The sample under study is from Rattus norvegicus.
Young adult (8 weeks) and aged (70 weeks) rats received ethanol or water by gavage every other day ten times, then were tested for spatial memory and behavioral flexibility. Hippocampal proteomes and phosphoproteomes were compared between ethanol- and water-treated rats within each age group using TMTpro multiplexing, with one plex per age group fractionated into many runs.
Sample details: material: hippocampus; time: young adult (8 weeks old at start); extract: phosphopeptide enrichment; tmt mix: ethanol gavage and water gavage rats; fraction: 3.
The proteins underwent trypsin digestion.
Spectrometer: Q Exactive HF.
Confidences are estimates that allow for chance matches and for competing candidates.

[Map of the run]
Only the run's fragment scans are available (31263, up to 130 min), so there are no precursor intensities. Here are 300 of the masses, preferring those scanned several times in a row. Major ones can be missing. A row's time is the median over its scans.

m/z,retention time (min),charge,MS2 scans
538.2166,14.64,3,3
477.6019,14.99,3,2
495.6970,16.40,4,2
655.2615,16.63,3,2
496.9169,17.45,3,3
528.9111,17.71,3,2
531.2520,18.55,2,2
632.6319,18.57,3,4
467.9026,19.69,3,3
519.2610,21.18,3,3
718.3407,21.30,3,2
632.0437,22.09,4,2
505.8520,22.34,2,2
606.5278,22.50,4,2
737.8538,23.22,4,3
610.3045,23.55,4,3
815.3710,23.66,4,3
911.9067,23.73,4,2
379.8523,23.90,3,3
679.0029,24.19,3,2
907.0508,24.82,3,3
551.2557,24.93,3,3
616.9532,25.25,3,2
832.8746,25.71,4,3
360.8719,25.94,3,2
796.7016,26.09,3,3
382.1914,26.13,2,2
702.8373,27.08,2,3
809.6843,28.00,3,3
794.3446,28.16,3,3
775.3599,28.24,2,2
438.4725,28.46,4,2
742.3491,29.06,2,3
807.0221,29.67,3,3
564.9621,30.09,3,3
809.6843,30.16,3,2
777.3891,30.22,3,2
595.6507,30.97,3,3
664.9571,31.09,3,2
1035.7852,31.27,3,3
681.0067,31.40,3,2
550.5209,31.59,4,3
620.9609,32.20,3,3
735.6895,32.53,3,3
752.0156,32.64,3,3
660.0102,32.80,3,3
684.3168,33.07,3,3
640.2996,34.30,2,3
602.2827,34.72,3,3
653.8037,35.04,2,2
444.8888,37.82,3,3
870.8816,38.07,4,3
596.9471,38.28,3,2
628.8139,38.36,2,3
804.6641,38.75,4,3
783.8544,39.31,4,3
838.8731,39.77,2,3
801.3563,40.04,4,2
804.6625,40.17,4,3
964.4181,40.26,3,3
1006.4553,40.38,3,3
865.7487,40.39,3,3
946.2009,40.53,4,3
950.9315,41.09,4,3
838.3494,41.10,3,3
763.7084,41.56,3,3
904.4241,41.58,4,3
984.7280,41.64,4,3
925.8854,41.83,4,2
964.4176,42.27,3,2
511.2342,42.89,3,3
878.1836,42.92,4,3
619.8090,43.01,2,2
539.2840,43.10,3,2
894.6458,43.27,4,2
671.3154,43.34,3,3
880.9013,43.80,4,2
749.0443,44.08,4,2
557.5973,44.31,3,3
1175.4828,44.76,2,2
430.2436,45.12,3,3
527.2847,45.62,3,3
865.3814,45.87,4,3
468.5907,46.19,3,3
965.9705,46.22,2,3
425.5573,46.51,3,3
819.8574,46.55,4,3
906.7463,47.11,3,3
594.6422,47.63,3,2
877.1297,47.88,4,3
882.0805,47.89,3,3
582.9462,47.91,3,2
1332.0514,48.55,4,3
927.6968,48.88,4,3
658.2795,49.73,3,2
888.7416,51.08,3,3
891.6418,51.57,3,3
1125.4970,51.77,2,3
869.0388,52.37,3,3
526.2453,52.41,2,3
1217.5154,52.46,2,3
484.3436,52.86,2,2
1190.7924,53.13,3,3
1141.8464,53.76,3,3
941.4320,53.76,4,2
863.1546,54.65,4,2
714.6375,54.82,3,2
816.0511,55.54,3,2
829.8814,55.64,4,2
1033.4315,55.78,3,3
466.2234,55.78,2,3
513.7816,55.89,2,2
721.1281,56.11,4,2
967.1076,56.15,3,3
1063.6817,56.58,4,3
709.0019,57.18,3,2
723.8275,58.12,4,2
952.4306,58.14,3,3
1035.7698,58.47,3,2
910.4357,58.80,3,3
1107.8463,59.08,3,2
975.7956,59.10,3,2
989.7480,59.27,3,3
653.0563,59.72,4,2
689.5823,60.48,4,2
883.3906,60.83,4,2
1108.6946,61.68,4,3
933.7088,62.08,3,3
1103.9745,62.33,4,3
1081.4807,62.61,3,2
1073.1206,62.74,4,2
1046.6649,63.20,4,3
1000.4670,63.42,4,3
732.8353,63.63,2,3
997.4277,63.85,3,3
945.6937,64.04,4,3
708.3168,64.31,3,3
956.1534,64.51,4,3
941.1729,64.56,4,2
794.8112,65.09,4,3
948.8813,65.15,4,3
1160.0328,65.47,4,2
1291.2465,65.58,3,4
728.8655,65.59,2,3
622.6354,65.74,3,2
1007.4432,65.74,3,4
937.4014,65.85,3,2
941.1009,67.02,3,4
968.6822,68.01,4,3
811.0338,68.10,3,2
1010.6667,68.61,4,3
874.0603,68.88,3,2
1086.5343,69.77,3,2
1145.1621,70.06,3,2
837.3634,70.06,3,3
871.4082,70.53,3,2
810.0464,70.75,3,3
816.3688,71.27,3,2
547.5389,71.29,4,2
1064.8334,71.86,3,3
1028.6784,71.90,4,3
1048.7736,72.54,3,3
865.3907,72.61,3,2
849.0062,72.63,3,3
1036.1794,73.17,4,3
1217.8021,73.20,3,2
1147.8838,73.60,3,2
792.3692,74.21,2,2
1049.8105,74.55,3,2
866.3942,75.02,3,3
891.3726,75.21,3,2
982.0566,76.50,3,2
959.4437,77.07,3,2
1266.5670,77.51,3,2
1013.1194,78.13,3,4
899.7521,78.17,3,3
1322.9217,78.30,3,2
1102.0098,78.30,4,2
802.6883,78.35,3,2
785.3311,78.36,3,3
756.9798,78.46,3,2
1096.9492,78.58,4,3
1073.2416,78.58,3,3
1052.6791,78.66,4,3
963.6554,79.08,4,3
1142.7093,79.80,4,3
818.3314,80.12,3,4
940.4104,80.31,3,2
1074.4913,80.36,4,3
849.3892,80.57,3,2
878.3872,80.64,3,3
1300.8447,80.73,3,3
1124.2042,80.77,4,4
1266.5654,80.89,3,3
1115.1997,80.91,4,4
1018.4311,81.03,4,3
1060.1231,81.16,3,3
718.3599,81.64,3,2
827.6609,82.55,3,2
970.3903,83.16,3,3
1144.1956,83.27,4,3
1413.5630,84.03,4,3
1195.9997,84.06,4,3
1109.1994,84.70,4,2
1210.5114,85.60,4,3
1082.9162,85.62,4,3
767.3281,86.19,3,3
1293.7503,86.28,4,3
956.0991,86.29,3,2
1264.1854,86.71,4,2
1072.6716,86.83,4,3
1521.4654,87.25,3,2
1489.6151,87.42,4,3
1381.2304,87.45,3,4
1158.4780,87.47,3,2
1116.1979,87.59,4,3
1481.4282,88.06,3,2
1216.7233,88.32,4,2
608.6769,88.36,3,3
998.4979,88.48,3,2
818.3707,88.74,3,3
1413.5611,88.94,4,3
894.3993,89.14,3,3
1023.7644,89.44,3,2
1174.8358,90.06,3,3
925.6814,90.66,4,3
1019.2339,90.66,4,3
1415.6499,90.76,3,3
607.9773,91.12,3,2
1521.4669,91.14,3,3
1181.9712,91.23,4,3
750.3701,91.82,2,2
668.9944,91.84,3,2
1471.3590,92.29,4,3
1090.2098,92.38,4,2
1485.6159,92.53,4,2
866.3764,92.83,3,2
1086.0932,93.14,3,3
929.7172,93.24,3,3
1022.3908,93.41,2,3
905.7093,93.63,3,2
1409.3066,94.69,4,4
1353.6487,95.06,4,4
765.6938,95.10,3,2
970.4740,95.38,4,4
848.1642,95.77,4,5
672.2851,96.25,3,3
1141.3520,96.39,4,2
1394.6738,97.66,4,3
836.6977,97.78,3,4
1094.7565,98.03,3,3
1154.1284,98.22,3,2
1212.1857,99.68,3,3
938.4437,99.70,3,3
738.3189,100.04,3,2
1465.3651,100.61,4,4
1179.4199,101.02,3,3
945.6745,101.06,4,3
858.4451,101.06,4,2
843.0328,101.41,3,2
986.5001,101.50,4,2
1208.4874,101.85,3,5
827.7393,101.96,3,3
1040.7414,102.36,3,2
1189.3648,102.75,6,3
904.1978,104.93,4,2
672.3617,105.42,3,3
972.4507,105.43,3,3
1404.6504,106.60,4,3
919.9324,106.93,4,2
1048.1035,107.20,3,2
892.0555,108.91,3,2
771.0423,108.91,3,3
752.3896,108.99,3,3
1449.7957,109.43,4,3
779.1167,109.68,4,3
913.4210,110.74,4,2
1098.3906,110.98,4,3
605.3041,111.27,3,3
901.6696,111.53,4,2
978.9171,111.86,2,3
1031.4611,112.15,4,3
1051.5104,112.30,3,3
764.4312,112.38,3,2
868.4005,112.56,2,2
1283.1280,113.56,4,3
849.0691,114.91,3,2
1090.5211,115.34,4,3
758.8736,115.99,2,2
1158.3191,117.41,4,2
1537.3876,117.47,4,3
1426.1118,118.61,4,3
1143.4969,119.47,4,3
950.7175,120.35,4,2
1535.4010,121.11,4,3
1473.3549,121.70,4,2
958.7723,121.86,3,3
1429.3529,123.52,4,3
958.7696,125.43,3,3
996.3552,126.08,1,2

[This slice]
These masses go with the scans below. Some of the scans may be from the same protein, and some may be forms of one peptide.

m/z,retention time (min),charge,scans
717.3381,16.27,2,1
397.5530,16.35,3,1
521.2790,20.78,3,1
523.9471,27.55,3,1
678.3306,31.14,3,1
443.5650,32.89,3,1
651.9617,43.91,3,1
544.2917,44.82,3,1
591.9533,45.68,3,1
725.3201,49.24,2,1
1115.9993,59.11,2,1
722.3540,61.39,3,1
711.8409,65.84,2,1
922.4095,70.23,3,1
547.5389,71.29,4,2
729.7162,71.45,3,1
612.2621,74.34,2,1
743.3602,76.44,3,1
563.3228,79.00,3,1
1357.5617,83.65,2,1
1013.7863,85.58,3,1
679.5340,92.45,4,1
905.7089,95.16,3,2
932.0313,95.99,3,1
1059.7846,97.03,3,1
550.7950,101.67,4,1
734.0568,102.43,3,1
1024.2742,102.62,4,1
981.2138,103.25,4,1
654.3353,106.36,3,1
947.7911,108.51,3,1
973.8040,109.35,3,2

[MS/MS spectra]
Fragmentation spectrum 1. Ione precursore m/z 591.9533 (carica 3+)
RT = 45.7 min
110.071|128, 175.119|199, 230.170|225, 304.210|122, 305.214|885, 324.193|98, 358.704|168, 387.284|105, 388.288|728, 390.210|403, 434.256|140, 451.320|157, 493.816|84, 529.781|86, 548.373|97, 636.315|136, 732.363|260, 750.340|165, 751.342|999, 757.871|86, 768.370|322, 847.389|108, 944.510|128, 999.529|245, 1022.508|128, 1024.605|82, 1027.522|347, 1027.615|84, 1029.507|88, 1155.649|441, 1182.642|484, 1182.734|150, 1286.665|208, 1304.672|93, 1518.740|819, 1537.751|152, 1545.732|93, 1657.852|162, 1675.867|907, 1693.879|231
Marked peaks: y1 at 175.119, cleaved tag at 305.214, b3^2+ at 324.193, b4-H3PO4^2+ at 358.704, y3 at 390.210, b7-H3PO4^2+ at 529.781, y6 at 732.363, y7 at 847.389, b6-H3PO4 at 944.510, b9-H3PO4 at 1286.665
Sequence: (tmtpro)-RGES(ph)LDNLDSQR
How sure: near certain
Not ruled out: none close

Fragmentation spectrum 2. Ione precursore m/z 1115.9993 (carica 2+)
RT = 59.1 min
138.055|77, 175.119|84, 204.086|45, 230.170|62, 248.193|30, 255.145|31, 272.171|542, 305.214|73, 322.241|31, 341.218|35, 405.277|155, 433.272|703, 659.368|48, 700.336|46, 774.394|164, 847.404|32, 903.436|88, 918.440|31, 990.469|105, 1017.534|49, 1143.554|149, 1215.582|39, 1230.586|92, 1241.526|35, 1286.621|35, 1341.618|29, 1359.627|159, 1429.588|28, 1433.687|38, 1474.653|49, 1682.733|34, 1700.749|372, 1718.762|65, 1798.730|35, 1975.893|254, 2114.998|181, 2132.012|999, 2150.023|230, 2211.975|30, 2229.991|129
Marked peaks: y1 at 175.119, y2-NH3 at 255.145, y2 at 272.171, cleaved tag at 305.214, a1 at 405.277, b1 at 433.272, b3 at 659.368, y7-H3PO4 at 700.336, b4 at 774.394, y8-H3PO4 at 847.404, b5 at 903.436, y9-H3PO4 at 918.440, b6 at 990.469, y11-H3PO4 at 1143.554, b8 at 1215.582, y12-H3PO4 at 1230.586, y11 at 1241.526, b9 at 1286.621, y13-H3PO4 at 1359.627, b10 at 1433.687, y14-H3PO4 at 1474.653, y16-H3PO4 at 1700.749, y16 at 1798.730
Sequence: (tmtpro)-QPEDESPQAFSQSGS(ph)PR
How sure: very likely
Not ruled out: (tmtpro)-QPEDESPQAFSQS(ph)GSPR (long shot)
The doubt is over which residue is modified.

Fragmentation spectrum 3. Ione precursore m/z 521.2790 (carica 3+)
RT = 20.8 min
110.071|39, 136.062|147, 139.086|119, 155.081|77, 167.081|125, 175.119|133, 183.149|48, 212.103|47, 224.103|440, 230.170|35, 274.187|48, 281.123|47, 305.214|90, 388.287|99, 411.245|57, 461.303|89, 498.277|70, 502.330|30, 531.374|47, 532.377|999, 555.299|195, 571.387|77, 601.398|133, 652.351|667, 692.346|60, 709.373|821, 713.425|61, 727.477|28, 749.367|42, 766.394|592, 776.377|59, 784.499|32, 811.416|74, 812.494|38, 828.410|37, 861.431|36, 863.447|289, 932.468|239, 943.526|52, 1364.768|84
Marked peaks: -
Sequence: no confident match

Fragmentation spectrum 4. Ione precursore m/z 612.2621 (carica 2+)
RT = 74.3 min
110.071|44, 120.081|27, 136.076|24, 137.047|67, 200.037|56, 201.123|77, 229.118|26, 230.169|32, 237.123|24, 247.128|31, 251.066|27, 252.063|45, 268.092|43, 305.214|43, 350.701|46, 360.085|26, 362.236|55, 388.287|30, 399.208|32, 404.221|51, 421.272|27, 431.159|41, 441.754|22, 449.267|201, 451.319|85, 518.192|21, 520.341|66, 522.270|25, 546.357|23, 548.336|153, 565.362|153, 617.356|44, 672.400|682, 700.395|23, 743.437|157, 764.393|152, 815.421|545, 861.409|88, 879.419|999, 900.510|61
Marked peaks: y2-H2O at 229.118, y2 at 247.128, cleaved tag at 305.214, b1 at 362.236, a2 at 421.272, b2 at 449.267, a3 at 520.341, b3 at 548.336, b4-H3PO4 at 617.356, b5-H3PO4 at 764.393, b6-H3PO4 at 879.419
Sequence: (tmtpro)-GSVS(ph)M(ox)DLD
How sure: near certain
Not ruled out: none close

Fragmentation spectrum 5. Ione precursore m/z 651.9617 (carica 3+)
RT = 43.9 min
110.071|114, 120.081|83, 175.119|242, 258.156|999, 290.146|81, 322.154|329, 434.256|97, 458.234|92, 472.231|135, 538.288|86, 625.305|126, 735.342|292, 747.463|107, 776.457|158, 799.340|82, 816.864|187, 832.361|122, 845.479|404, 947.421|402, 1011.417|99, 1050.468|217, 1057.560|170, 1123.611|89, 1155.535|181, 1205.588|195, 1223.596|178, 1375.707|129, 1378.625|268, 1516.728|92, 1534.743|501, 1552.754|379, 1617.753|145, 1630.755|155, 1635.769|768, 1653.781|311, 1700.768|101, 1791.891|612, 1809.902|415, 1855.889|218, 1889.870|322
Marked peaks: immonium F at 120.081, y1 at 175.119, y2-CH4SO at 258.156, y2 at 322.154, b1 at 434.256, b5^2+ at 472.231, y6-CH4SO at 735.342, b4 at 776.457, y6 at 799.340, b11^2+ at 816.864, b5-H3PO4 at 845.479, y8-CH4SO at 947.421, y8 at 1011.417, b7-H3PO4 at 1057.560, b7 at 1155.535, b11-H3PO4 at 1534.743
Sequence: (tmtpro)-EVSRS(ph)PDQFSDM(ox)R
How sure: very likely
Not ruled out: none close

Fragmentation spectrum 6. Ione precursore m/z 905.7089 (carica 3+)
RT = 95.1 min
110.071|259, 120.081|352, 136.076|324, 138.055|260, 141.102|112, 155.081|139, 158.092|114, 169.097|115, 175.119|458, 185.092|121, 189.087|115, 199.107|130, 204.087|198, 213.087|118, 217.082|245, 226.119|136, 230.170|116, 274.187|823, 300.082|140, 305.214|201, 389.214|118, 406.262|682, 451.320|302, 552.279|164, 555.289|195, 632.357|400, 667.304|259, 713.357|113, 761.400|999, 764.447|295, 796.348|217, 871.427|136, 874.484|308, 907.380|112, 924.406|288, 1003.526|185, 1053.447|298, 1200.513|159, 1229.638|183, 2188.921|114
Marked peaks: immonium F at 120.081, immonium Y at 136.076, y1-NH3 at 158.092, y1 at 175.119, y2 at 274.187, cleaved tag at 305.214, y3 at 389.214, b1 at 406.262, y4 at 552.279, b3 at 632.357, y5 at 667.304, b4 at 761.400, y6 at 796.348, b5 at 874.484, y7-NH3 at 907.380, y7 at 924.406, b6 at 1003.526, y8 at 1053.447, y9 at 1200.513
Sequence: (tmtpro)-TPEELEDDS(ph)DFEQEDYDVR
How sure: near certain
Not ruled out: none close

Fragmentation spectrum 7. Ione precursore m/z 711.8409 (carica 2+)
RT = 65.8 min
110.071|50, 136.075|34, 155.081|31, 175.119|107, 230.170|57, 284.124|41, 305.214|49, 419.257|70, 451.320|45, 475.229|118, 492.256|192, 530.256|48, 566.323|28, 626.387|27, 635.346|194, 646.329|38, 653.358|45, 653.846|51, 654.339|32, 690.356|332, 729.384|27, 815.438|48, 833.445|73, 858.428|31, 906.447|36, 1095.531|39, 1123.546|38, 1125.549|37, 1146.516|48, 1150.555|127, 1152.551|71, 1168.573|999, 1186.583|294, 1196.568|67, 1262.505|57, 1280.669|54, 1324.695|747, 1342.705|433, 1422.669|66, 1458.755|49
Marked peaks: immonium Y at 136.075, y1 at 175.119, cleaved tag at 305.214, b1 at 419.257, y4-NH3 at 475.229, y4 at 492.256, b2 at 566.323, b3-H3PO4 at 635.346, y6 at 690.356, b5-H3PO4 at 833.445, y8-H3PO4 at 906.447, prec at 1422.669
Sequence: (tmtpro)-NFS(ph)PTPGYR
How sure: very likely
Not ruled out: none close

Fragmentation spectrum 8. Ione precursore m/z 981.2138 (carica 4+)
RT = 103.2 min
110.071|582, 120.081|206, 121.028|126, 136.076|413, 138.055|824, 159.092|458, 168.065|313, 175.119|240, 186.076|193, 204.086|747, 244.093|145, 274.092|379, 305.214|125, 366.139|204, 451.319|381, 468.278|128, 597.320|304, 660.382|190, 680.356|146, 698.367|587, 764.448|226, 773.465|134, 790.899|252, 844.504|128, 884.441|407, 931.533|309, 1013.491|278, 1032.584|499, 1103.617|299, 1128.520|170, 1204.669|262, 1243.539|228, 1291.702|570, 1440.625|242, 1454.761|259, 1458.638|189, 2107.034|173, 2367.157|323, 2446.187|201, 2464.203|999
Marked peaks: immonium H at 110.071, immonium Y at 136.076, immonium W at 159.092, y1 at 175.119, int. DQ at 244.093, cleaved tag at 305.214, b1 at 468.278, b2 at 597.320, y5 at 660.382, b3-H2O at 680.356, b3 at 698.367, y6 at 773.465, y7 at 844.504, b4 at 884.441, y8 at 931.533, b5 at 1013.491, y9 at 1032.584, y10 at 1103.617, b6 at 1128.520, y11 at 1204.669, b7 at 1243.539, y12 at 1291.702, b9-H2O at 1440.625, y13 at 1454.761, b9 at 1458.638, y18 at 2107.034, y20 at 2367.157, y21-H2O at 2446.187, y21 at 2464.203
Sequence: (tmtpro)-YETWEDDQSPPYHYNTHYSTATSALSWLVR
How sure: near certain
Not ruled out: none close

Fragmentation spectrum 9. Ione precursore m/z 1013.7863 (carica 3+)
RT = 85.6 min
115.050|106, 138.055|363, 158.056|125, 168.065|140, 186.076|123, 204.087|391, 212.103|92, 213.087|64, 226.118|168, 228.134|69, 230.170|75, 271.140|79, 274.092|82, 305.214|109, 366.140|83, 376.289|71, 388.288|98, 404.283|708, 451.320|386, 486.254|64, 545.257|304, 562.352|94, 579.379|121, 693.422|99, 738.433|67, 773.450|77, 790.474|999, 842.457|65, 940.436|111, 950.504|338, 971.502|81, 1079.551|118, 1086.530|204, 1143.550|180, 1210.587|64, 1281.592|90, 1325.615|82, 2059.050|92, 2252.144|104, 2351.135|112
Marked peaks: int. PN at 212.103, cleaved tag at 305.214, a1 at 376.289, b1 at 404.283, y1 at 451.320, y2-NH3 at 562.352, y2 at 579.379, y3 at 693.422, y4-NH3 at 773.450, y4 at 790.474, b5-H3PO4 at 842.457, b5 at 940.436, y5 at 950.504, b6-H3PO4 at 971.502, y6 at 1079.551, b7-H3PO4 at 1086.530, b8-H3PO4 at 1143.550, y7 at 1210.587, y8 at 1325.615
Sequence: (tmtpro)-VPT(ph)EEEDGSSVEADMEC(cam)PNQK(tmtpro)
How sure: near certain
Not ruled out: none close

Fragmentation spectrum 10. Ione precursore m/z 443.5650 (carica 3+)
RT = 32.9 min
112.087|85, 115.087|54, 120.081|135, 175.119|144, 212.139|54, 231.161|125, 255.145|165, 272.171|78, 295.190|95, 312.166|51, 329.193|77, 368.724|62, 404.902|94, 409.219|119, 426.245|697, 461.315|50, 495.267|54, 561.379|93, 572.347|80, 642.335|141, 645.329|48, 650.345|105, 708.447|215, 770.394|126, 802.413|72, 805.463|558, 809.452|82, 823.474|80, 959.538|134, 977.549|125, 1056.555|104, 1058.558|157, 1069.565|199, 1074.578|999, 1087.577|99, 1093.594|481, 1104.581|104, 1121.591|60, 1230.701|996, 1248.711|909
Marked peaks: immonium R-NH3 at 112.087, immonium F at 120.081, y1 at 175.119, b1^2+ at 231.161, y2-NH3 at 255.145, y2 at 272.171, b2^2+ at 295.190, y3-NH3 at 312.166, y3 at 329.193, b3^2+ at 368.724, y4-NH3 at 409.219, y4 at 426.245, b1 at 461.315, y5-H3PO4 at 495.267, a2 at 561.379, b2-NH3 at 572.347, y6-H3PO4 at 642.335, a3 at 708.447, y7-H3PO4 at 770.394, b4-H3PO4 at 805.463, b6-H3PO4 at 959.538
Sequence: (tmtpro)-RQFS(ph)PGPR
How sure: near certain
Not ruled out: none close

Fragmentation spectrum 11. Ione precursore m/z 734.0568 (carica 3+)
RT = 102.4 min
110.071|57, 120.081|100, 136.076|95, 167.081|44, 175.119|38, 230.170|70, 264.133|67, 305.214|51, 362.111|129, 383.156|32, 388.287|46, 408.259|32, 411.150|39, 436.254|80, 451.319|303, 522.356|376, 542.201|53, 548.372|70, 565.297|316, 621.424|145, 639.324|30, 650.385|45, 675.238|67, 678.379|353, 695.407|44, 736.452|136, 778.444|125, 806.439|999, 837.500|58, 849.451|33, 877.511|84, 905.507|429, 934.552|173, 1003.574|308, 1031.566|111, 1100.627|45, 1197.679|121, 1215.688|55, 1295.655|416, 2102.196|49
Marked peaks: cleaved tag at 305.214, int. PPS(ph) at 362.111, a1 at 408.259, b1 at 436.254, y1 at 451.319, y2 at 522.356, b2 at 565.297, y3 at 621.424, y9-H2O^2+ at 639.324, a3 at 650.385, int. PPS(ph)PTD at 675.238, b3 at 678.379, y4 at 736.452, a4 at 778.444, b4 at 806.439, y5 at 837.500, a5 at 877.511, b5 at 905.507, y6 at 934.552, y7-H3PO4 at 1003.574, y8-H3PO4 at 1100.627, y9-H3PO4 at 1197.679, y9 at 1295.655
Sequence: (tmtpro)-MEIQVPPS(ph)PTDVAK(tmtpro)
How sure: near certain
Not ruled out: none close

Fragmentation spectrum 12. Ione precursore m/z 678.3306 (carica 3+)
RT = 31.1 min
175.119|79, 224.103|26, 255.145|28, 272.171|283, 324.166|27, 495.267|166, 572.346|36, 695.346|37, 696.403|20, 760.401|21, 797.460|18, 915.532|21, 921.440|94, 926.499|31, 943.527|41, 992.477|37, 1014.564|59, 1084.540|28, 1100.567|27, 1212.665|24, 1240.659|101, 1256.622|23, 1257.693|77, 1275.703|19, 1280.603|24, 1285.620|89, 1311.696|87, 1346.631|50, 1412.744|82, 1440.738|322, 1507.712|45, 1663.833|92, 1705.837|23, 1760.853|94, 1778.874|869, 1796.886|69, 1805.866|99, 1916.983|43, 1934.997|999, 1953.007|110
Marked peaks: y1 at 175.119, y2-NH3 at 255.145, y2 at 272.171, y5-H3PO4 at 495.267, b2-NH3 at 572.346, y7-H3PO4 at 695.346, b4-NH3 at 797.460, a5 at 915.532, y9-H3PO4 at 921.440, b5-NH3 at 926.499, b5 at 943.527, y10-H3PO4 at 992.477, b6 at 1014.564, a8 at 1212.665, b8 at 1240.659, b9 at 1311.696, y13-H3PO4 at 1346.631, a10 at 1412.744, b10 at 1440.738, b13-H3PO4 at 1663.833
Sequence: (tmtpro)-QRPQEAPEAEPGS(ph)PR
How sure: near certain
Not ruled out: none close

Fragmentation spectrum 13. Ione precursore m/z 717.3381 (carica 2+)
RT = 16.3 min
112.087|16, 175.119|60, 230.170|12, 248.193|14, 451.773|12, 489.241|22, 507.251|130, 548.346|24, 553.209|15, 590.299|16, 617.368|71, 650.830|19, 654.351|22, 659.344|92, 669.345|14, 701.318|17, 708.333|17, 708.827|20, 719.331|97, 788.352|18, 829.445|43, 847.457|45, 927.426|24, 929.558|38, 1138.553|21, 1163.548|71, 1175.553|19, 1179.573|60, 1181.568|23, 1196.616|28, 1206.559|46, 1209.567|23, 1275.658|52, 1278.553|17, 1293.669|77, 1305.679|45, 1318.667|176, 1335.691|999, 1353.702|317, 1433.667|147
Marked peaks: immonium R-NH3 at 112.087, y1 at 175.119, y5-H2O at 489.241, y5 at 507.251, b2 at 548.346, b3-H3PO4 at 617.368, y7-H2O at 701.318, prec-H2O^2+ at 708.333, prec-NH3^2+ at 708.827, y7 at 719.331, y8-H3PO4 at 788.352, b5-H3PO4 at 829.445, b5 at 927.426, prec at 1433.667
Sequence: (tmtpro)-SRS(ph)PDSSASR
How sure: very likely
Not ruled out: none close

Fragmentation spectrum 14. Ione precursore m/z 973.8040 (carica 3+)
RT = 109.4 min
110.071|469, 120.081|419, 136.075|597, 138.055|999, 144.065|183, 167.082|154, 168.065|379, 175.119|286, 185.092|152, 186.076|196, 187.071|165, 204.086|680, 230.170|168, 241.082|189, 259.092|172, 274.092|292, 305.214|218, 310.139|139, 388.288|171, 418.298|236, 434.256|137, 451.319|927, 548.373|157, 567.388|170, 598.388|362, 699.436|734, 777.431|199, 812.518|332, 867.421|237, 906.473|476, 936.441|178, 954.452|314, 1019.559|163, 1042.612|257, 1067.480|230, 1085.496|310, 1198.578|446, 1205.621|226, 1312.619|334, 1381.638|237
Marked peaks: immonium F at 120.081, cleaved tag at 305.214, b1 at 418.298, y1 at 451.319, y2 at 598.388, y3 at 699.436, y4 at 812.518, b5 at 867.421, b6-H2O at 936.441, b6 at 954.452, y6 at 1042.612, b7-H2O at 1067.480, b7 at 1085.496, b8 at 1198.578, b9 at 1312.619, b10-H3PO4 at 1381.638
Sequence: (tmtpro)-IDSC(cam)SSMLNS(ph)PTEATEITFK(tmtpro)
How sure: very likely
Not ruled out: (tmtpro)-IDSC(cam)SSMLNSPT(ph)EATEITFK(tmtpro) (long shot)
The doubt is over which residue is modified.

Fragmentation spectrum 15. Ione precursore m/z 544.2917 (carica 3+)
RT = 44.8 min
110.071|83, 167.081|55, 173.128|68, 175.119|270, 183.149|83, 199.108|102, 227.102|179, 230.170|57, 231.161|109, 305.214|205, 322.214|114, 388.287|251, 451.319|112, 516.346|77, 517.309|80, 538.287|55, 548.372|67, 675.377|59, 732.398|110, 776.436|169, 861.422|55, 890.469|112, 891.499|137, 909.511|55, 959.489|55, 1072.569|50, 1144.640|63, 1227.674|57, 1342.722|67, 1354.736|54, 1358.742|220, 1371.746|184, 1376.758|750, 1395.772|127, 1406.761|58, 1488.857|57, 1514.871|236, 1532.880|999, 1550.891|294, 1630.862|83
Marked peaks: y1 at 175.119, b1^2+ at 231.161, cleaved tag at 305.214, b3-H3PO4^2+ at 322.214, y5 at 517.309, prec-H2O^3+ at 538.287, y7 at 675.377, y8 at 732.398, y10 at 890.469, y11-H3PO4 at 959.489, y12-H3PO4 at 1072.569, b10-H3PO4 at 1144.640, prec at 1630.862
Sequence: (tmtpro)-RLS(ph)GTGSAGATIR
How sure: near certain
Not ruled out: none close

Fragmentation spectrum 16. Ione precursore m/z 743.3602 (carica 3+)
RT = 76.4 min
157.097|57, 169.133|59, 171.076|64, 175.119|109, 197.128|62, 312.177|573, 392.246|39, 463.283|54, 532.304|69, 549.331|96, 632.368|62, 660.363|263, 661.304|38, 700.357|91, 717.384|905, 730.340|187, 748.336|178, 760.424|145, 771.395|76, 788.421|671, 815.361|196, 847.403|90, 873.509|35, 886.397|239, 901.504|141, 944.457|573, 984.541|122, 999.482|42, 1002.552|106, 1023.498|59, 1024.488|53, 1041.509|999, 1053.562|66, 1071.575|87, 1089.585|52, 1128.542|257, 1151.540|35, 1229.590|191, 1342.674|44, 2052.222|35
Marked peaks: int. PV-CO at 169.133, y1 at 175.119, int. PV at 197.128, y2 at 312.177, b1 at 392.246, b2 at 463.283, b3-H3PO4 at 532.304, b4-H3PO4 at 660.363, y5 at 661.304, b5-H3PO4 at 717.384, y6 at 748.336, b6-H3PO4 at 788.421, b5 at 815.361, y7 at 847.403, b6 at 886.397, b7-H3PO4 at 901.504, y8 at 944.457, b7 at 999.482, b8-H3PO4 at 1002.552, y9-H2O at 1023.498, y9-NH3 at 1024.488, y9 at 1041.509, b9-H3PO4 at 1089.585, y10 at 1128.542, y11 at 1229.590, y12 at 1342.674
Sequence: (tmtpro)-SAS(ph)QGALTSPPVSFSN(deam)HR
How sure: very likely
Not ruled out: none close

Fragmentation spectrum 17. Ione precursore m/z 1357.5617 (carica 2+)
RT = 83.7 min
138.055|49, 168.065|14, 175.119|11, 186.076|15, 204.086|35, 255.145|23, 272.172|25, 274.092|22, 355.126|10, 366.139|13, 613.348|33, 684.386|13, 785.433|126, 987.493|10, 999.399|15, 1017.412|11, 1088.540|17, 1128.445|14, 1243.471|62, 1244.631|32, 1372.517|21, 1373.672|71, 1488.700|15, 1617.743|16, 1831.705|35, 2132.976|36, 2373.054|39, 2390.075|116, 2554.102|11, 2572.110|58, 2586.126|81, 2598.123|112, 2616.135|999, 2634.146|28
Marked peaks: y1 at 175.119, y2-NH3 at 255.145, y2 at 272.172, b3-H3PO4 at 355.126, y5 at 613.348, y6 at 684.386, y7 at 785.433, y9 at 987.493, b8-H3PO4 at 999.399, y10 at 1088.540, b9-H3PO4 at 1128.445, b10-H3PO4 at 1243.471, y12 at 1244.631, b11-H3PO4 at 1372.517, y13 at 1373.672, y14 at 1488.700, y15 at 1617.743, b16-H3PO4 at 1831.705, y19 at 2132.976, y21-NH3 at 2373.054, y21 at 2390.075
Sequence: (ac)-S(ph)DQERETEEDEGVTSDTAPMLPR
How sure: near certain
Not ruled out: none close

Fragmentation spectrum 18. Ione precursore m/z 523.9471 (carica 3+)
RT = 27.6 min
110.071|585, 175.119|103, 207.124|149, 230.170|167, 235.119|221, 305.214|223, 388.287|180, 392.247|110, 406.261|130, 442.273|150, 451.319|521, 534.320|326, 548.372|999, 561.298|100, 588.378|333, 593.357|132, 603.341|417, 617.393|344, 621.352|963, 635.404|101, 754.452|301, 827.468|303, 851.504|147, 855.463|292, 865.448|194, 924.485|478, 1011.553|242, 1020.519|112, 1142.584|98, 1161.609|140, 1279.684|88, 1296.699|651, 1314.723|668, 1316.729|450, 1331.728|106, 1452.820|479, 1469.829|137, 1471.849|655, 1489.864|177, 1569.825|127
Marked peaks: immonium H at 110.071, int. PH-CO at 207.124, int. PH at 235.119, cleaved tag at 305.214, b1 at 406.261, y1 at 451.319, b2 at 534.320, y2 at 548.372, a3 at 593.357, b3-H2O at 603.341, y3-H3PO4 at 617.393, b3 at 621.352, y4-H3PO4 at 754.452, a5 at 827.468, y5-H3PO4 at 851.504, b5 at 855.463, b6-H3PO4 at 924.485, prec at 1569.825
Sequence: (tmtpro)-TQSPHS(ph)PK(tmtpro)
How sure: near certain
Not ruled out: none close

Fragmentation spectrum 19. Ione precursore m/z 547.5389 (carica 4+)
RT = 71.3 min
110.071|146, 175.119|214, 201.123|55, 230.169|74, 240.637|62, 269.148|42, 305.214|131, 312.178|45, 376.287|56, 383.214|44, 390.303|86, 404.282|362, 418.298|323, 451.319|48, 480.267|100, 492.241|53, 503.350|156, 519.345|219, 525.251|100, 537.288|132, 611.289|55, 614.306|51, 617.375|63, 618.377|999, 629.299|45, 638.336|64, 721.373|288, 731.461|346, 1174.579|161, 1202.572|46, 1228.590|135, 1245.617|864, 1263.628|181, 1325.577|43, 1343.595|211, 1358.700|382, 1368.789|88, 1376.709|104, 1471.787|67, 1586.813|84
Marked peaks: immonium H at 110.071, y1 at 175.119, y4^2+ at 240.637, y5^2+ at 269.148, cleaved tag at 305.214, y2 at 312.178, a1 at 376.287, y3 at 383.214, b1 at 404.282, y4 at 480.267, b2 at 503.350, y5 at 537.288, b3 at 618.377, y7 at 721.373, b4 at 731.461, y11-H3PO4 at 1174.579, y12-H3PO4 at 1245.617, y12-H2O at 1325.577, y12 at 1343.595, y13-H3PO4 at 1358.700, b10-H3PO4 at 1368.789, y14-H3PO4 at 1471.787, y15-H3PO4 at 1586.813
Sequence: (tmtpro)-VVDLLANRNS(ph)PSGPAHR
How sure: near certain
Not ruled out: none close

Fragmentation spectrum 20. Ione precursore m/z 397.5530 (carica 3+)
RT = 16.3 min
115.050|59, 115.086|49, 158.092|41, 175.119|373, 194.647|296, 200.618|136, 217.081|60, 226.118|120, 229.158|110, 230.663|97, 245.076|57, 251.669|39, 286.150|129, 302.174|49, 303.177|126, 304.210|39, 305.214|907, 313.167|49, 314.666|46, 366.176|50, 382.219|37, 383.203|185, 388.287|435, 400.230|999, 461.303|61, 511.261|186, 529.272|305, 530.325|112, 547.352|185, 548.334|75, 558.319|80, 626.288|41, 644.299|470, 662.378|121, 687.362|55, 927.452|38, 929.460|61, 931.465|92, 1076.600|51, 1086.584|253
Marked peaks: y1-NH3 at 158.092, y1 at 175.119, y3^2+ at 200.618, int. DE-CO at 217.081, int. PQ at 226.118, int. DE at 245.076, y2-NH3 at 286.150, y2 at 303.177, cleaved tag at 305.214, y3-H2O at 382.219, y3-NH3 at 383.203, y3 at 400.230, y4-H2O at 511.261, y4 at 529.272, b2-NH3 at 530.325, b2 at 547.352, int. K(tmtpro)D at 548.334, y5-H2O at 626.288, y5 at 644.299, b3 at 662.378, y6 at 1076.600
Sequence: NK(tmtpro)DEPQR
How sure: near certain
Not ruled out: none close

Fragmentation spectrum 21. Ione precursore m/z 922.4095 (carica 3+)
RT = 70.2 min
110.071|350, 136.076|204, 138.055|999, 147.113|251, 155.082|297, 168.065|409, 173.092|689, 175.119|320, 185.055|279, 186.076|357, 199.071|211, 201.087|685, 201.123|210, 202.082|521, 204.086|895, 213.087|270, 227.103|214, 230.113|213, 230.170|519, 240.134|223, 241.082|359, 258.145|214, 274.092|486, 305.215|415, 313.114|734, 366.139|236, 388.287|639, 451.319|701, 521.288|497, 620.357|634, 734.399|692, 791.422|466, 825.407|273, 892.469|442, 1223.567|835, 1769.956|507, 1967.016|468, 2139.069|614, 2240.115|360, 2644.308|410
Marked peaks: y2-H3PO4 at 202.082, cleaved tag at 305.215, b2 at 521.288, b3 at 620.357, b4 at 734.399, b5 at 791.422, b6 at 892.469, b9 at 1223.567, b13-H3PO4 at 1967.016, b15-H3PO4 at 2139.069, b16-H3PO4 at 2240.115
Sequence: (tmtpro)-SEVNGTSEDIK(tmtpro)S(ph)EGDTQS(ph)N
How sure: very likely
Not ruled out: (tmtpro)-SEVNGTSEDIK(tmtpro)SEGDT(ph)QS(ph)N (long shot)
The doubt is over which residue is modified.

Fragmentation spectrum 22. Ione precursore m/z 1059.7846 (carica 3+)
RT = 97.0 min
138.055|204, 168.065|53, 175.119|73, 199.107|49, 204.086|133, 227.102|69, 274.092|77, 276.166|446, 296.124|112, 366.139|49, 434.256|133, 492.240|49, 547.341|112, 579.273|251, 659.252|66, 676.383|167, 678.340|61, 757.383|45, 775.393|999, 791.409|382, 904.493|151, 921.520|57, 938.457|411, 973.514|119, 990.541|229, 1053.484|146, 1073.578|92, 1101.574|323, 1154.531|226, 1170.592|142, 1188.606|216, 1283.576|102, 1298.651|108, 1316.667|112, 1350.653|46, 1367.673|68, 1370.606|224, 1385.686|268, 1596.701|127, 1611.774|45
Marked peaks: y1 at 175.119, int. PE-CO at 199.107, int. PE at 227.102, y2 at 276.166, b1 at 434.256, y4 at 492.240, b2 at 547.341, y5 at 579.273, int. PESETD at 659.252, b3 at 676.383, y6 at 678.340, y7-H2O at 757.383, y7 at 775.393, b4 at 791.409, b5 at 904.493, y8 at 938.457, b6-H3PO4 at 973.514, y9 at 1053.484, b7-H3PO4 at 1101.574, y10 at 1154.531, b8-H3PO4 at 1188.606, y11 at 1283.576, b9-H3PO4 at 1316.667, y12 at 1370.606, y14 at 1596.701
Sequence: (tmtpro)-EIEDLS(ph)QSQS(ph)PESETDYPVSTDTR
How sure: likely
Not ruled out: (tmtpro)-EIEDLSQS(ph)QS(ph)PESETDYPVSTDTR (long shot)
The doubt is over which residue is modified.

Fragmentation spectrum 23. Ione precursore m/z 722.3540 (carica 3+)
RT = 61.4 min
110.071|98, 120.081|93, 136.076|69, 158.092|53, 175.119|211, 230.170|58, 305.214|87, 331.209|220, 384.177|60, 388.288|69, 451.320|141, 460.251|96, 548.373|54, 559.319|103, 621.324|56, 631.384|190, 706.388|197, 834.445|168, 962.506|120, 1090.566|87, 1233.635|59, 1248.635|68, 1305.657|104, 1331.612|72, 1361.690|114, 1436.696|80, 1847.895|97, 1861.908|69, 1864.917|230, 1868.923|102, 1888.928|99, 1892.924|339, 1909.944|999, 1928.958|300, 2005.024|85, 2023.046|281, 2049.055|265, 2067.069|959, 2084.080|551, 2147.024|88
Marked peaks: immonium F at 120.081, y1-NH3 at 158.092, y1 at 175.119, cleaved tag at 305.214, y3 at 331.209, y4 at 460.251, y5 at 559.319, b3-H3PO4 at 631.384, y6 at 706.388, y7 at 834.445, y8 at 962.506, y9 at 1090.566, b9-H3PO4 at 1233.635, y11 at 1248.635, y12 at 1305.657, b9 at 1331.612, b10-H3PO4 at 1361.690, y13 at 1436.696
Sequence: (tmtpro)-RTS(ph)MGGTQQQFVEGVR
How sure: likely
Not ruled out: (tmtpro)-RT(ph)SMGGTQQQFVEGVR (long shot)
The doubt is over which residue is modified.

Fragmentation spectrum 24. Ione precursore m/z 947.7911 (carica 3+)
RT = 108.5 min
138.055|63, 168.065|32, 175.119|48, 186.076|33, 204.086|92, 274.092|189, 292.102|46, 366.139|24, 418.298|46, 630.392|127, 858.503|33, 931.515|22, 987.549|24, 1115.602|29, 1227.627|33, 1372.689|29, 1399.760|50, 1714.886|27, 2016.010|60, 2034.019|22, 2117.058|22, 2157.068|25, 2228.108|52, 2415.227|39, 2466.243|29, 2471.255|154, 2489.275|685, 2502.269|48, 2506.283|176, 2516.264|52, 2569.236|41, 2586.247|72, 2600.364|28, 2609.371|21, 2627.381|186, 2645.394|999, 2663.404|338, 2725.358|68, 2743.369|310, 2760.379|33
Marked peaks: y1 at 175.119, b1 at 418.298, y6 at 630.392, y8 at 858.503, b7-H3PO4 at 931.515, y9 at 987.549, y10 at 1115.602, y13-H3PO4 at 1372.689, y16-H3PO4 at 1714.886
Sequence: (tmtpro)-LANS(ph)TASVSRGS(ph)MQELDTLAGLR
How sure: long shot
Not ruled out: (tmtpro)-LANSTAS(ph)VSRGS(ph)MQELDTLAGLR (long shot); (tmtpro)-LANST(ph)ASVSRGS(ph)MQELDTLAGLR (long shot); (tmtpro)-LANS(ph)TASVS(ph)RGSMQELDTLAGLR (long shot)
The doubt is over which residue is modified.

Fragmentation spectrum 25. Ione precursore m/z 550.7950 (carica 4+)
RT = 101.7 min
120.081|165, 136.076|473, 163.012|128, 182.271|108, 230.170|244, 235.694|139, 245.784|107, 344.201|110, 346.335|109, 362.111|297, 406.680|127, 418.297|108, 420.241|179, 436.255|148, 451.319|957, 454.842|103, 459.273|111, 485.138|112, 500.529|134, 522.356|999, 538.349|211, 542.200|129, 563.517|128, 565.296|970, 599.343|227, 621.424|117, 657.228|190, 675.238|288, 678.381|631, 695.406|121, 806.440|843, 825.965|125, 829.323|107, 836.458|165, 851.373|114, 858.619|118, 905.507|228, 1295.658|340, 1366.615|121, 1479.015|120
Same neutral mass as scan 11, in a different charge state. The peaks in common include that scan's b2, b3, b4, b5, y1, y2, y3 and y9.
Marked peaks: int. PPS(ph) at 362.111, b1 at 436.255, y1 at 451.319, y2 at 522.356, b2 at 565.296, y9-H3PO4^2+ at 599.343, y3 at 621.424, int. PPS(ph)PTD at 675.238, b3 at 678.381, b4 at 806.440, b5 at 905.507, y9 at 1295.658
Sequence: (tmtpro)-MEIQVPPS(ph)PTDVAK(tmtpro)
How sure: very likely
Not ruled out: (tmtpro)-MEIQVPPSPT(ph)DVAK(tmtpro) (long shot)
The doubt is over which residue is modified.

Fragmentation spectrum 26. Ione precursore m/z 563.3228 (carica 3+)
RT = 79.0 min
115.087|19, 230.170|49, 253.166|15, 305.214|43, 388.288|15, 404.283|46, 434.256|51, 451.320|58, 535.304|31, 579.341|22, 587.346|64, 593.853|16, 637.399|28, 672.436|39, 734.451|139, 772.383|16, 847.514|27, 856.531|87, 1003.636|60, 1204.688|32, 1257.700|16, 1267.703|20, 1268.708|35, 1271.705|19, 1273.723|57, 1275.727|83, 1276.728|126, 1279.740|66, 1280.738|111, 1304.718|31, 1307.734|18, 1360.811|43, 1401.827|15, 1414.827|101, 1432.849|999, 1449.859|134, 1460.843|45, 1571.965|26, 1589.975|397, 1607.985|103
Marked peaks: cleaved tag at 305.214, b1 at 404.283, y1 at 451.320, b4-H3PO4 at 587.346, y8-H3PO4^2+ at 593.853, y2 at 637.399, y3 at 734.451, b6-H3PO4 at 856.531, y5 at 1003.636
Sequence: (tmtpro)-VGGS(ph)IRPWK(tmtpro)
How sure: near certain
Not ruled out: none close

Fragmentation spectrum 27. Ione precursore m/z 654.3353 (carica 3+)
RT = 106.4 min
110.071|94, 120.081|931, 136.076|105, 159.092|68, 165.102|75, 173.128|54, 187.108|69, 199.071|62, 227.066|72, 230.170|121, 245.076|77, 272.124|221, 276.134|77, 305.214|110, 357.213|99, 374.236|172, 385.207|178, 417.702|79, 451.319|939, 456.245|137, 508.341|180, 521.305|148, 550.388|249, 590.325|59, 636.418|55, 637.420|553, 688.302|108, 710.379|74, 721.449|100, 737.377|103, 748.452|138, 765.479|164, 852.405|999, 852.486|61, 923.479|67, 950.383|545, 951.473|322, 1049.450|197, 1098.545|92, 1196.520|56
Marked peaks: immonium F at 120.081, int. SV at 187.108, int. ED-H2O at 227.066, int. ED at 245.076, int. FQ at 276.134, cleaved tag at 305.214, y4-H2O^2+ at 374.236, y1 at 451.319, b2-H3PO4 at 521.305, y2 at 550.388, y3 at 637.420, b3-H2O at 688.302, b4-H3PO4 at 737.377, y4-NH3 at 748.452, y4 at 765.479, b5-H3PO4 at 852.405, b5 at 950.383, b6-H3PO4 at 951.473, b6 at 1049.450, b7-H3PO4 at 1098.545, b7 at 1196.520
Sequence: (tmtpro)-S(ph)FSEDVFQSVK(tmtpro)
How sure: near certain
Not ruled out: none close

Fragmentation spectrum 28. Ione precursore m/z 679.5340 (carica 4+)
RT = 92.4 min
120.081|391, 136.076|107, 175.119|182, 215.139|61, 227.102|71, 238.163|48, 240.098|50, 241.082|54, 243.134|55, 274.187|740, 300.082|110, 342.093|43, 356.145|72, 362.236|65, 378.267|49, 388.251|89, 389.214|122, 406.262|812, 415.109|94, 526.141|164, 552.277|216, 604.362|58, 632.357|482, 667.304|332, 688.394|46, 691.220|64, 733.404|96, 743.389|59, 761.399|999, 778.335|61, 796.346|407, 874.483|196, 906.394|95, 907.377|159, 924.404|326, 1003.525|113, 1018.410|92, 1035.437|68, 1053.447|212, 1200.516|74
Same neutral mass as scan 6, in a different charge state, but 3 min earlier. The peaks in common include scan 6's y2, y3, y4, y5, y6, y7, y8 and y9.
Marked peaks: immonium F at 120.081, immonium Y at 136.076, y1 at 175.119, int. EL-CO at 215.139, int. PE at 227.102, int. EL at 243.134, y2 at 274.187, int. PEE at 356.145, a1 at 378.267, y3 at 389.214, b1 at 406.262, y4 at 552.277, a3 at 604.362, b3 at 632.357, y5 at 667.304, a4 at 733.404, b4-H2O at 743.389, b4 at 761.399, y6-H2O at 778.335, y6 at 796.346, b5 at 874.483, y7-H2O at 906.394, y7-NH3 at 907.377, y7 at 924.404, b6 at 1003.525, y8-H2O at 1035.437, y8 at 1053.447, y9 at 1200.516
Sequence: (tmtpro)-TPEELEDDS(ph)DFEQEDYDVR
How sure: near certain
Not ruled out: none close

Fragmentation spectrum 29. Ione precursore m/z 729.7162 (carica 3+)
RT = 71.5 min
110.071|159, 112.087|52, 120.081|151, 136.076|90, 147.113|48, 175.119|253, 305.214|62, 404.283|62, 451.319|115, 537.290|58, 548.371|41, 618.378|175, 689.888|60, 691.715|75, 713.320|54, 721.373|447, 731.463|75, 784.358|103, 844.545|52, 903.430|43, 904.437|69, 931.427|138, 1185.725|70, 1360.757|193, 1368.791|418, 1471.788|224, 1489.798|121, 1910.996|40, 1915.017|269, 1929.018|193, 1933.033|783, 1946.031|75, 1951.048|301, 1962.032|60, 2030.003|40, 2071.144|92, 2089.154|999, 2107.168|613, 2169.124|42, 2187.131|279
The same neutral mass as scan 19, in a different charge state and at about the same time. The peaks in common include scan 19's b1, b3, b4, y1, y5 and y7.
Marked peaks: immonium H at 110.071, immonium R-NH3 at 112.087, y1 at 175.119, cleaved tag at 305.214, b1 at 404.283, y5 at 537.290, b3 at 618.378, y7 at 721.373, b4 at 731.463, b5 at 844.545, y9-H3PO4 at 904.437, b8 at 1185.725, b10-H3PO4 at 1368.791, y14-H3PO4 at 1471.788, prec at 2187.131
Sequence: (tmtpro)-VVDLLANRNS(ph)PSGPAHR
How sure: near certain
Not ruled out: none close

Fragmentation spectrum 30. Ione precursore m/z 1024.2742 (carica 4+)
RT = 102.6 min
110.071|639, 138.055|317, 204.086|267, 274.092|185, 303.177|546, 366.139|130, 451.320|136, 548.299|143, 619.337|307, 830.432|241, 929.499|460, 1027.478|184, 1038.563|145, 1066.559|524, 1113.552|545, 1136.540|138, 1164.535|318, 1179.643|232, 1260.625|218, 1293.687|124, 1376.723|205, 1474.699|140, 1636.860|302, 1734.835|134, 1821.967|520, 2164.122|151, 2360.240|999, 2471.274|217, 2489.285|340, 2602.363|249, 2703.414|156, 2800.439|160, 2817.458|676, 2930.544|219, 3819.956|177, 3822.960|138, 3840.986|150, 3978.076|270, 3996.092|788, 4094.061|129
Marked peaks: immonium H at 110.071, y2 at 303.177, b3-H3PO4 at 548.299, b4-H3PO4 at 619.337, y18^3+ at 830.432, b7-H3PO4 at 929.499, b7 at 1027.478, b8-H3PO4 at 1066.559, y9 at 1113.552, a8 at 1136.540, b8 at 1164.535, b9-H3PO4 at 1179.643, y10 at 1260.625, b10-H3PO4 at 1293.687, b11-H2O at 1474.699, b13-H3PO4 at 1636.860, b13 at 1734.835, y12 at 1821.967, y15 at 2164.122, y17 at 2360.240, y18-H2O at 2471.274, y18 at 2489.285, y19 at 2602.363, y20 at 2703.414, y21-NH3 at 2800.439, y21 at 2817.458, y22 at 2930.544, prec at 4094.061
Sequence: (tmtpro)-S(ph)SSAPNVHINTIEPVNIDEK(tmtpro)FPEVELQDQR
How sure: likely
Not ruled out: (tmtpro)-SSS(ph)APNVHINTIEPVNIDEK(tmtpro)FPEVELQDQR (long shot); (tmtpro)-SS(ph)SAPNVHINTIEPVNIDEK(tmtpro)FPEVELQDQR (long shot)
The doubt is over which residue is modified.

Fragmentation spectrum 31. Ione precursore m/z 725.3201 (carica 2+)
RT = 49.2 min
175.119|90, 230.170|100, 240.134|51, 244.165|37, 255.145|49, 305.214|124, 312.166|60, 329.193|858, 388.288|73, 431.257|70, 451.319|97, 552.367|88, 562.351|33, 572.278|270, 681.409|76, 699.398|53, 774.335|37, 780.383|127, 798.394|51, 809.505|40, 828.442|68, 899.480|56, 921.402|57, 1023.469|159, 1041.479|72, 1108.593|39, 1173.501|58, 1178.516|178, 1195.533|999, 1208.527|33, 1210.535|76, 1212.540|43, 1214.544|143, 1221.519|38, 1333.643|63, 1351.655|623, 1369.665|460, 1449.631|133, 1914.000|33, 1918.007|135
Marked peaks: y1 at 175.119, y2-NH3 at 255.145, cleaved tag at 305.214, y3-NH3 at 312.166, y3 at 329.193, b2-H3PO4 at 431.257, y6 at 572.278, y8 at 774.335, b5-H3PO4 at 780.383, y9 at 921.402, b8-H3PO4 at 1023.469, prec at 1449.631
Sequence: (tmtpro)-GS(ph)FSDAGDGPR
How sure: near certain
Not ruled out: none close

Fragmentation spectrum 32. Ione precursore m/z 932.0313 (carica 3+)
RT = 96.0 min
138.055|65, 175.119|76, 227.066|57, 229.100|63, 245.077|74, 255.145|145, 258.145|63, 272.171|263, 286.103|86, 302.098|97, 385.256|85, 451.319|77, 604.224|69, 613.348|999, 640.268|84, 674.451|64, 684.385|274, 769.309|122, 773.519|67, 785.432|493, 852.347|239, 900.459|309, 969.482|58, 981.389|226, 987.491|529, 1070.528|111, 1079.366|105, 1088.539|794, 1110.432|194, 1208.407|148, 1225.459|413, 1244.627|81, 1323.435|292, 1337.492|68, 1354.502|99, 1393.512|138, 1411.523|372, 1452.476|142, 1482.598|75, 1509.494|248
Against scan 17, this peptide measures about 79.96 Da heavier. Shared peaks include scan 17's y1, y2, y5, y6, y7, y9, y10 and y12.
Marked peaks: y1 at 175.119, b2-H3PO4 at 227.066, int. PM at 229.100, int. ED at 245.077, y2-NH3 at 255.145, int. GVT at 258.145, y2 at 272.171, int. DEG at 302.098, y3 at 385.256, y5 at 613.348, b5-H3PO4 at 640.268, y6 at 684.385, b6-H3PO4 at 769.309, y7 at 785.432, y8 at 900.459, y9-H2O at 969.482, y9 at 987.491, y10-H2O at 1070.528, b8-H3PO4 at 1079.366, y10 at 1088.539, b9-H3PO4 at 1208.407, y12 at 1244.627, b10-H3PO4 at 1323.435, b11-H3PO4 at 1452.476, b12-H3PO4 at 1509.494
Sequence: (ac)-S(ph)DQERET(ph)EEDEGVTSDTAPMLPR
How sure: near certain
Not ruled out: none close

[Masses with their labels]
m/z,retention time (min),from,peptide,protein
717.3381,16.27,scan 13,(tmtpro)-SRS(ph)PDSSASR,Acin1
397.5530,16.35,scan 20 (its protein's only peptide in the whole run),NK(tmtpro)DEPQR,Cd9 (rests on one peptide)
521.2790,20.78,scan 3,unassigned,-
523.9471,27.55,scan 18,(tmtpro)-TQSPHS(ph)PK(tmtpro),Arhgap21
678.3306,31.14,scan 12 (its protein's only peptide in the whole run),(tmtpro)-QRPQEAPEAEPGS(ph)PR,Usp35 (rests on one peptide)
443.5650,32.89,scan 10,(tmtpro)-RQFS(ph)PGPR,Nbea
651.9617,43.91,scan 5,(tmtpro)-EVSRS(ph)PDQFSDM(ox)R,Lmo7
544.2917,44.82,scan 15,(tmtpro)-RLS(ph)GTGSAGATIR,Pgm1
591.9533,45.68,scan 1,(tmtpro)-RGES(ph)LDNLDSQR,Lmo7
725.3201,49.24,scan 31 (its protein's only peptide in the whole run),(tmtpro)-GS(ph)FSDAGDGPR,Thsd1 (rests on one peptide)
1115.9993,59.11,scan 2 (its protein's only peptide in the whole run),(tmtpro)-QPEDESPQAFSQSGS(ph)PR (site uncertain),Magi3 (rests on one peptide)
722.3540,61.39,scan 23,(tmtpro)-RTS(ph)MGGTQQQFVEGVR (site uncertain),Ctnnb1
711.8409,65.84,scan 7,(tmtpro)-NFS(ph)PTPGYR,Lmo7
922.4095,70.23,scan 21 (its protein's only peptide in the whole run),(tmtpro)-SEVNGTSEDIK(tmtpro)S(ph)EGDTQS(ph)N (site uncertain),Luc7-like protein (A0ABK0LUQ5) (rests on one peptide)
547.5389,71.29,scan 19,(tmtpro)-VVDLLANRNS(ph)PSGPAHR,Arhgap21
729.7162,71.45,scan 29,(tmtpro)-VVDLLANRNS(ph)PSGPAHR,Arhgap21
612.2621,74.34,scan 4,(tmtpro)-GSVS(ph)M(ox)DLD,Hsph1
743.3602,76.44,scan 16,(tmtpro)-SAS(ph)QGALTSPPVSFSN(deam)HR,Arhgap21
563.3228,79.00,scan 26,(tmtpro)-VGGS(ph)IRPWK(tmtpro),Arhgap21
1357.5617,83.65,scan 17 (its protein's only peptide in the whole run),(ac)-S(ph)DQERETEEDEGVTSDTAPMLPR,Tmem278 (rests on one peptide)
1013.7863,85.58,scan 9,(tmtpro)-VPT(ph)EEEDGSSVEADMEC(cam)PNQK(tmtpro),Hsph1
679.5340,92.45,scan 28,(tmtpro)-TPEELEDDS(ph)DFEQEDYDVR,Ctnna2
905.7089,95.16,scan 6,(tmtpro)-TPEELEDDS(ph)DFEQEDYDVR,Ctnna2
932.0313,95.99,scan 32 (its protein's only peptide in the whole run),(ac)-S(ph)DQERET(ph)EEDEGVTSDTAPMLPR,Tmem278 (rests on one peptide)
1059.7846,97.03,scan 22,(tmtpro)-EIEDLS(ph)QSQS(ph)PESETDYPVSTDTR (site uncertain),Nbea
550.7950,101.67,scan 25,(tmtpro)-MEIQVPPS(ph)PTDVAK(tmtpro) (site uncertain),Arhgap21
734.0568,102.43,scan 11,(tmtpro)-MEIQVPPS(ph)PTDVAK(tmtpro),Arhgap21
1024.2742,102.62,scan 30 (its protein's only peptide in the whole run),(tmtpro)-S(ph)SSAPNVHINTIEPVNIDEK(tmtpro)FPEVELQDQR (site uncertain),Braf (rests on one peptide)
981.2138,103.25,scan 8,(tmtpro)-YETWEDDQSPPYHYNTHYSTATSALSWLVR,Nbea
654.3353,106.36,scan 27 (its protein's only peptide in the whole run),(tmtpro)-S(ph)FSEDVFQSVK(tmtpro),Akap11 (rests on one peptide)
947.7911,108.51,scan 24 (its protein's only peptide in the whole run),(tmtpro)-LANS(ph)TASVSRGS(ph)MQELDTLAGLR (only a guess),"Kcnd1, if the peptide is right (rests on one peptide)"
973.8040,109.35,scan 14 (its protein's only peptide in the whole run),(tmtpro)-IDSC(cam)SSMLNS(ph)PTEATEITFK(tmtpro) (site uncertain),Prr14l (rests on one peptide)

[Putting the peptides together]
- Scans 1, 5 and 7: 3 peptides of LIM domain 7 (Lmo7, A0ABK0LP56). These scans cover residues 437-445, 1057-1069 and 1560-1571 of its 1729 residues.
- Scans 4 and 9: 2 peptides of Heat shock protein 105 kDa (Hsph1, Q66HA8). These scans cover residues 501-521 and 851-858 of its 858 residues.
- Scans 8, 10 and 22: 3 peptides of Neurobeachin (Nbea, A0A8I6AP41). These scans cover residues 994-1017, 1310-1317 and 2351-2380 of its 2956 residues.
- Scans 11, 16, 18, 19, 25, 26 and 29: 5 peptides of Rho GTPase-activating protein 21 (Arhgap21, A0A8I6GDA1). These scans cover residues 250-263, 285-301, 478-495, 982-990 and 1126-1133 of its 1981 residues.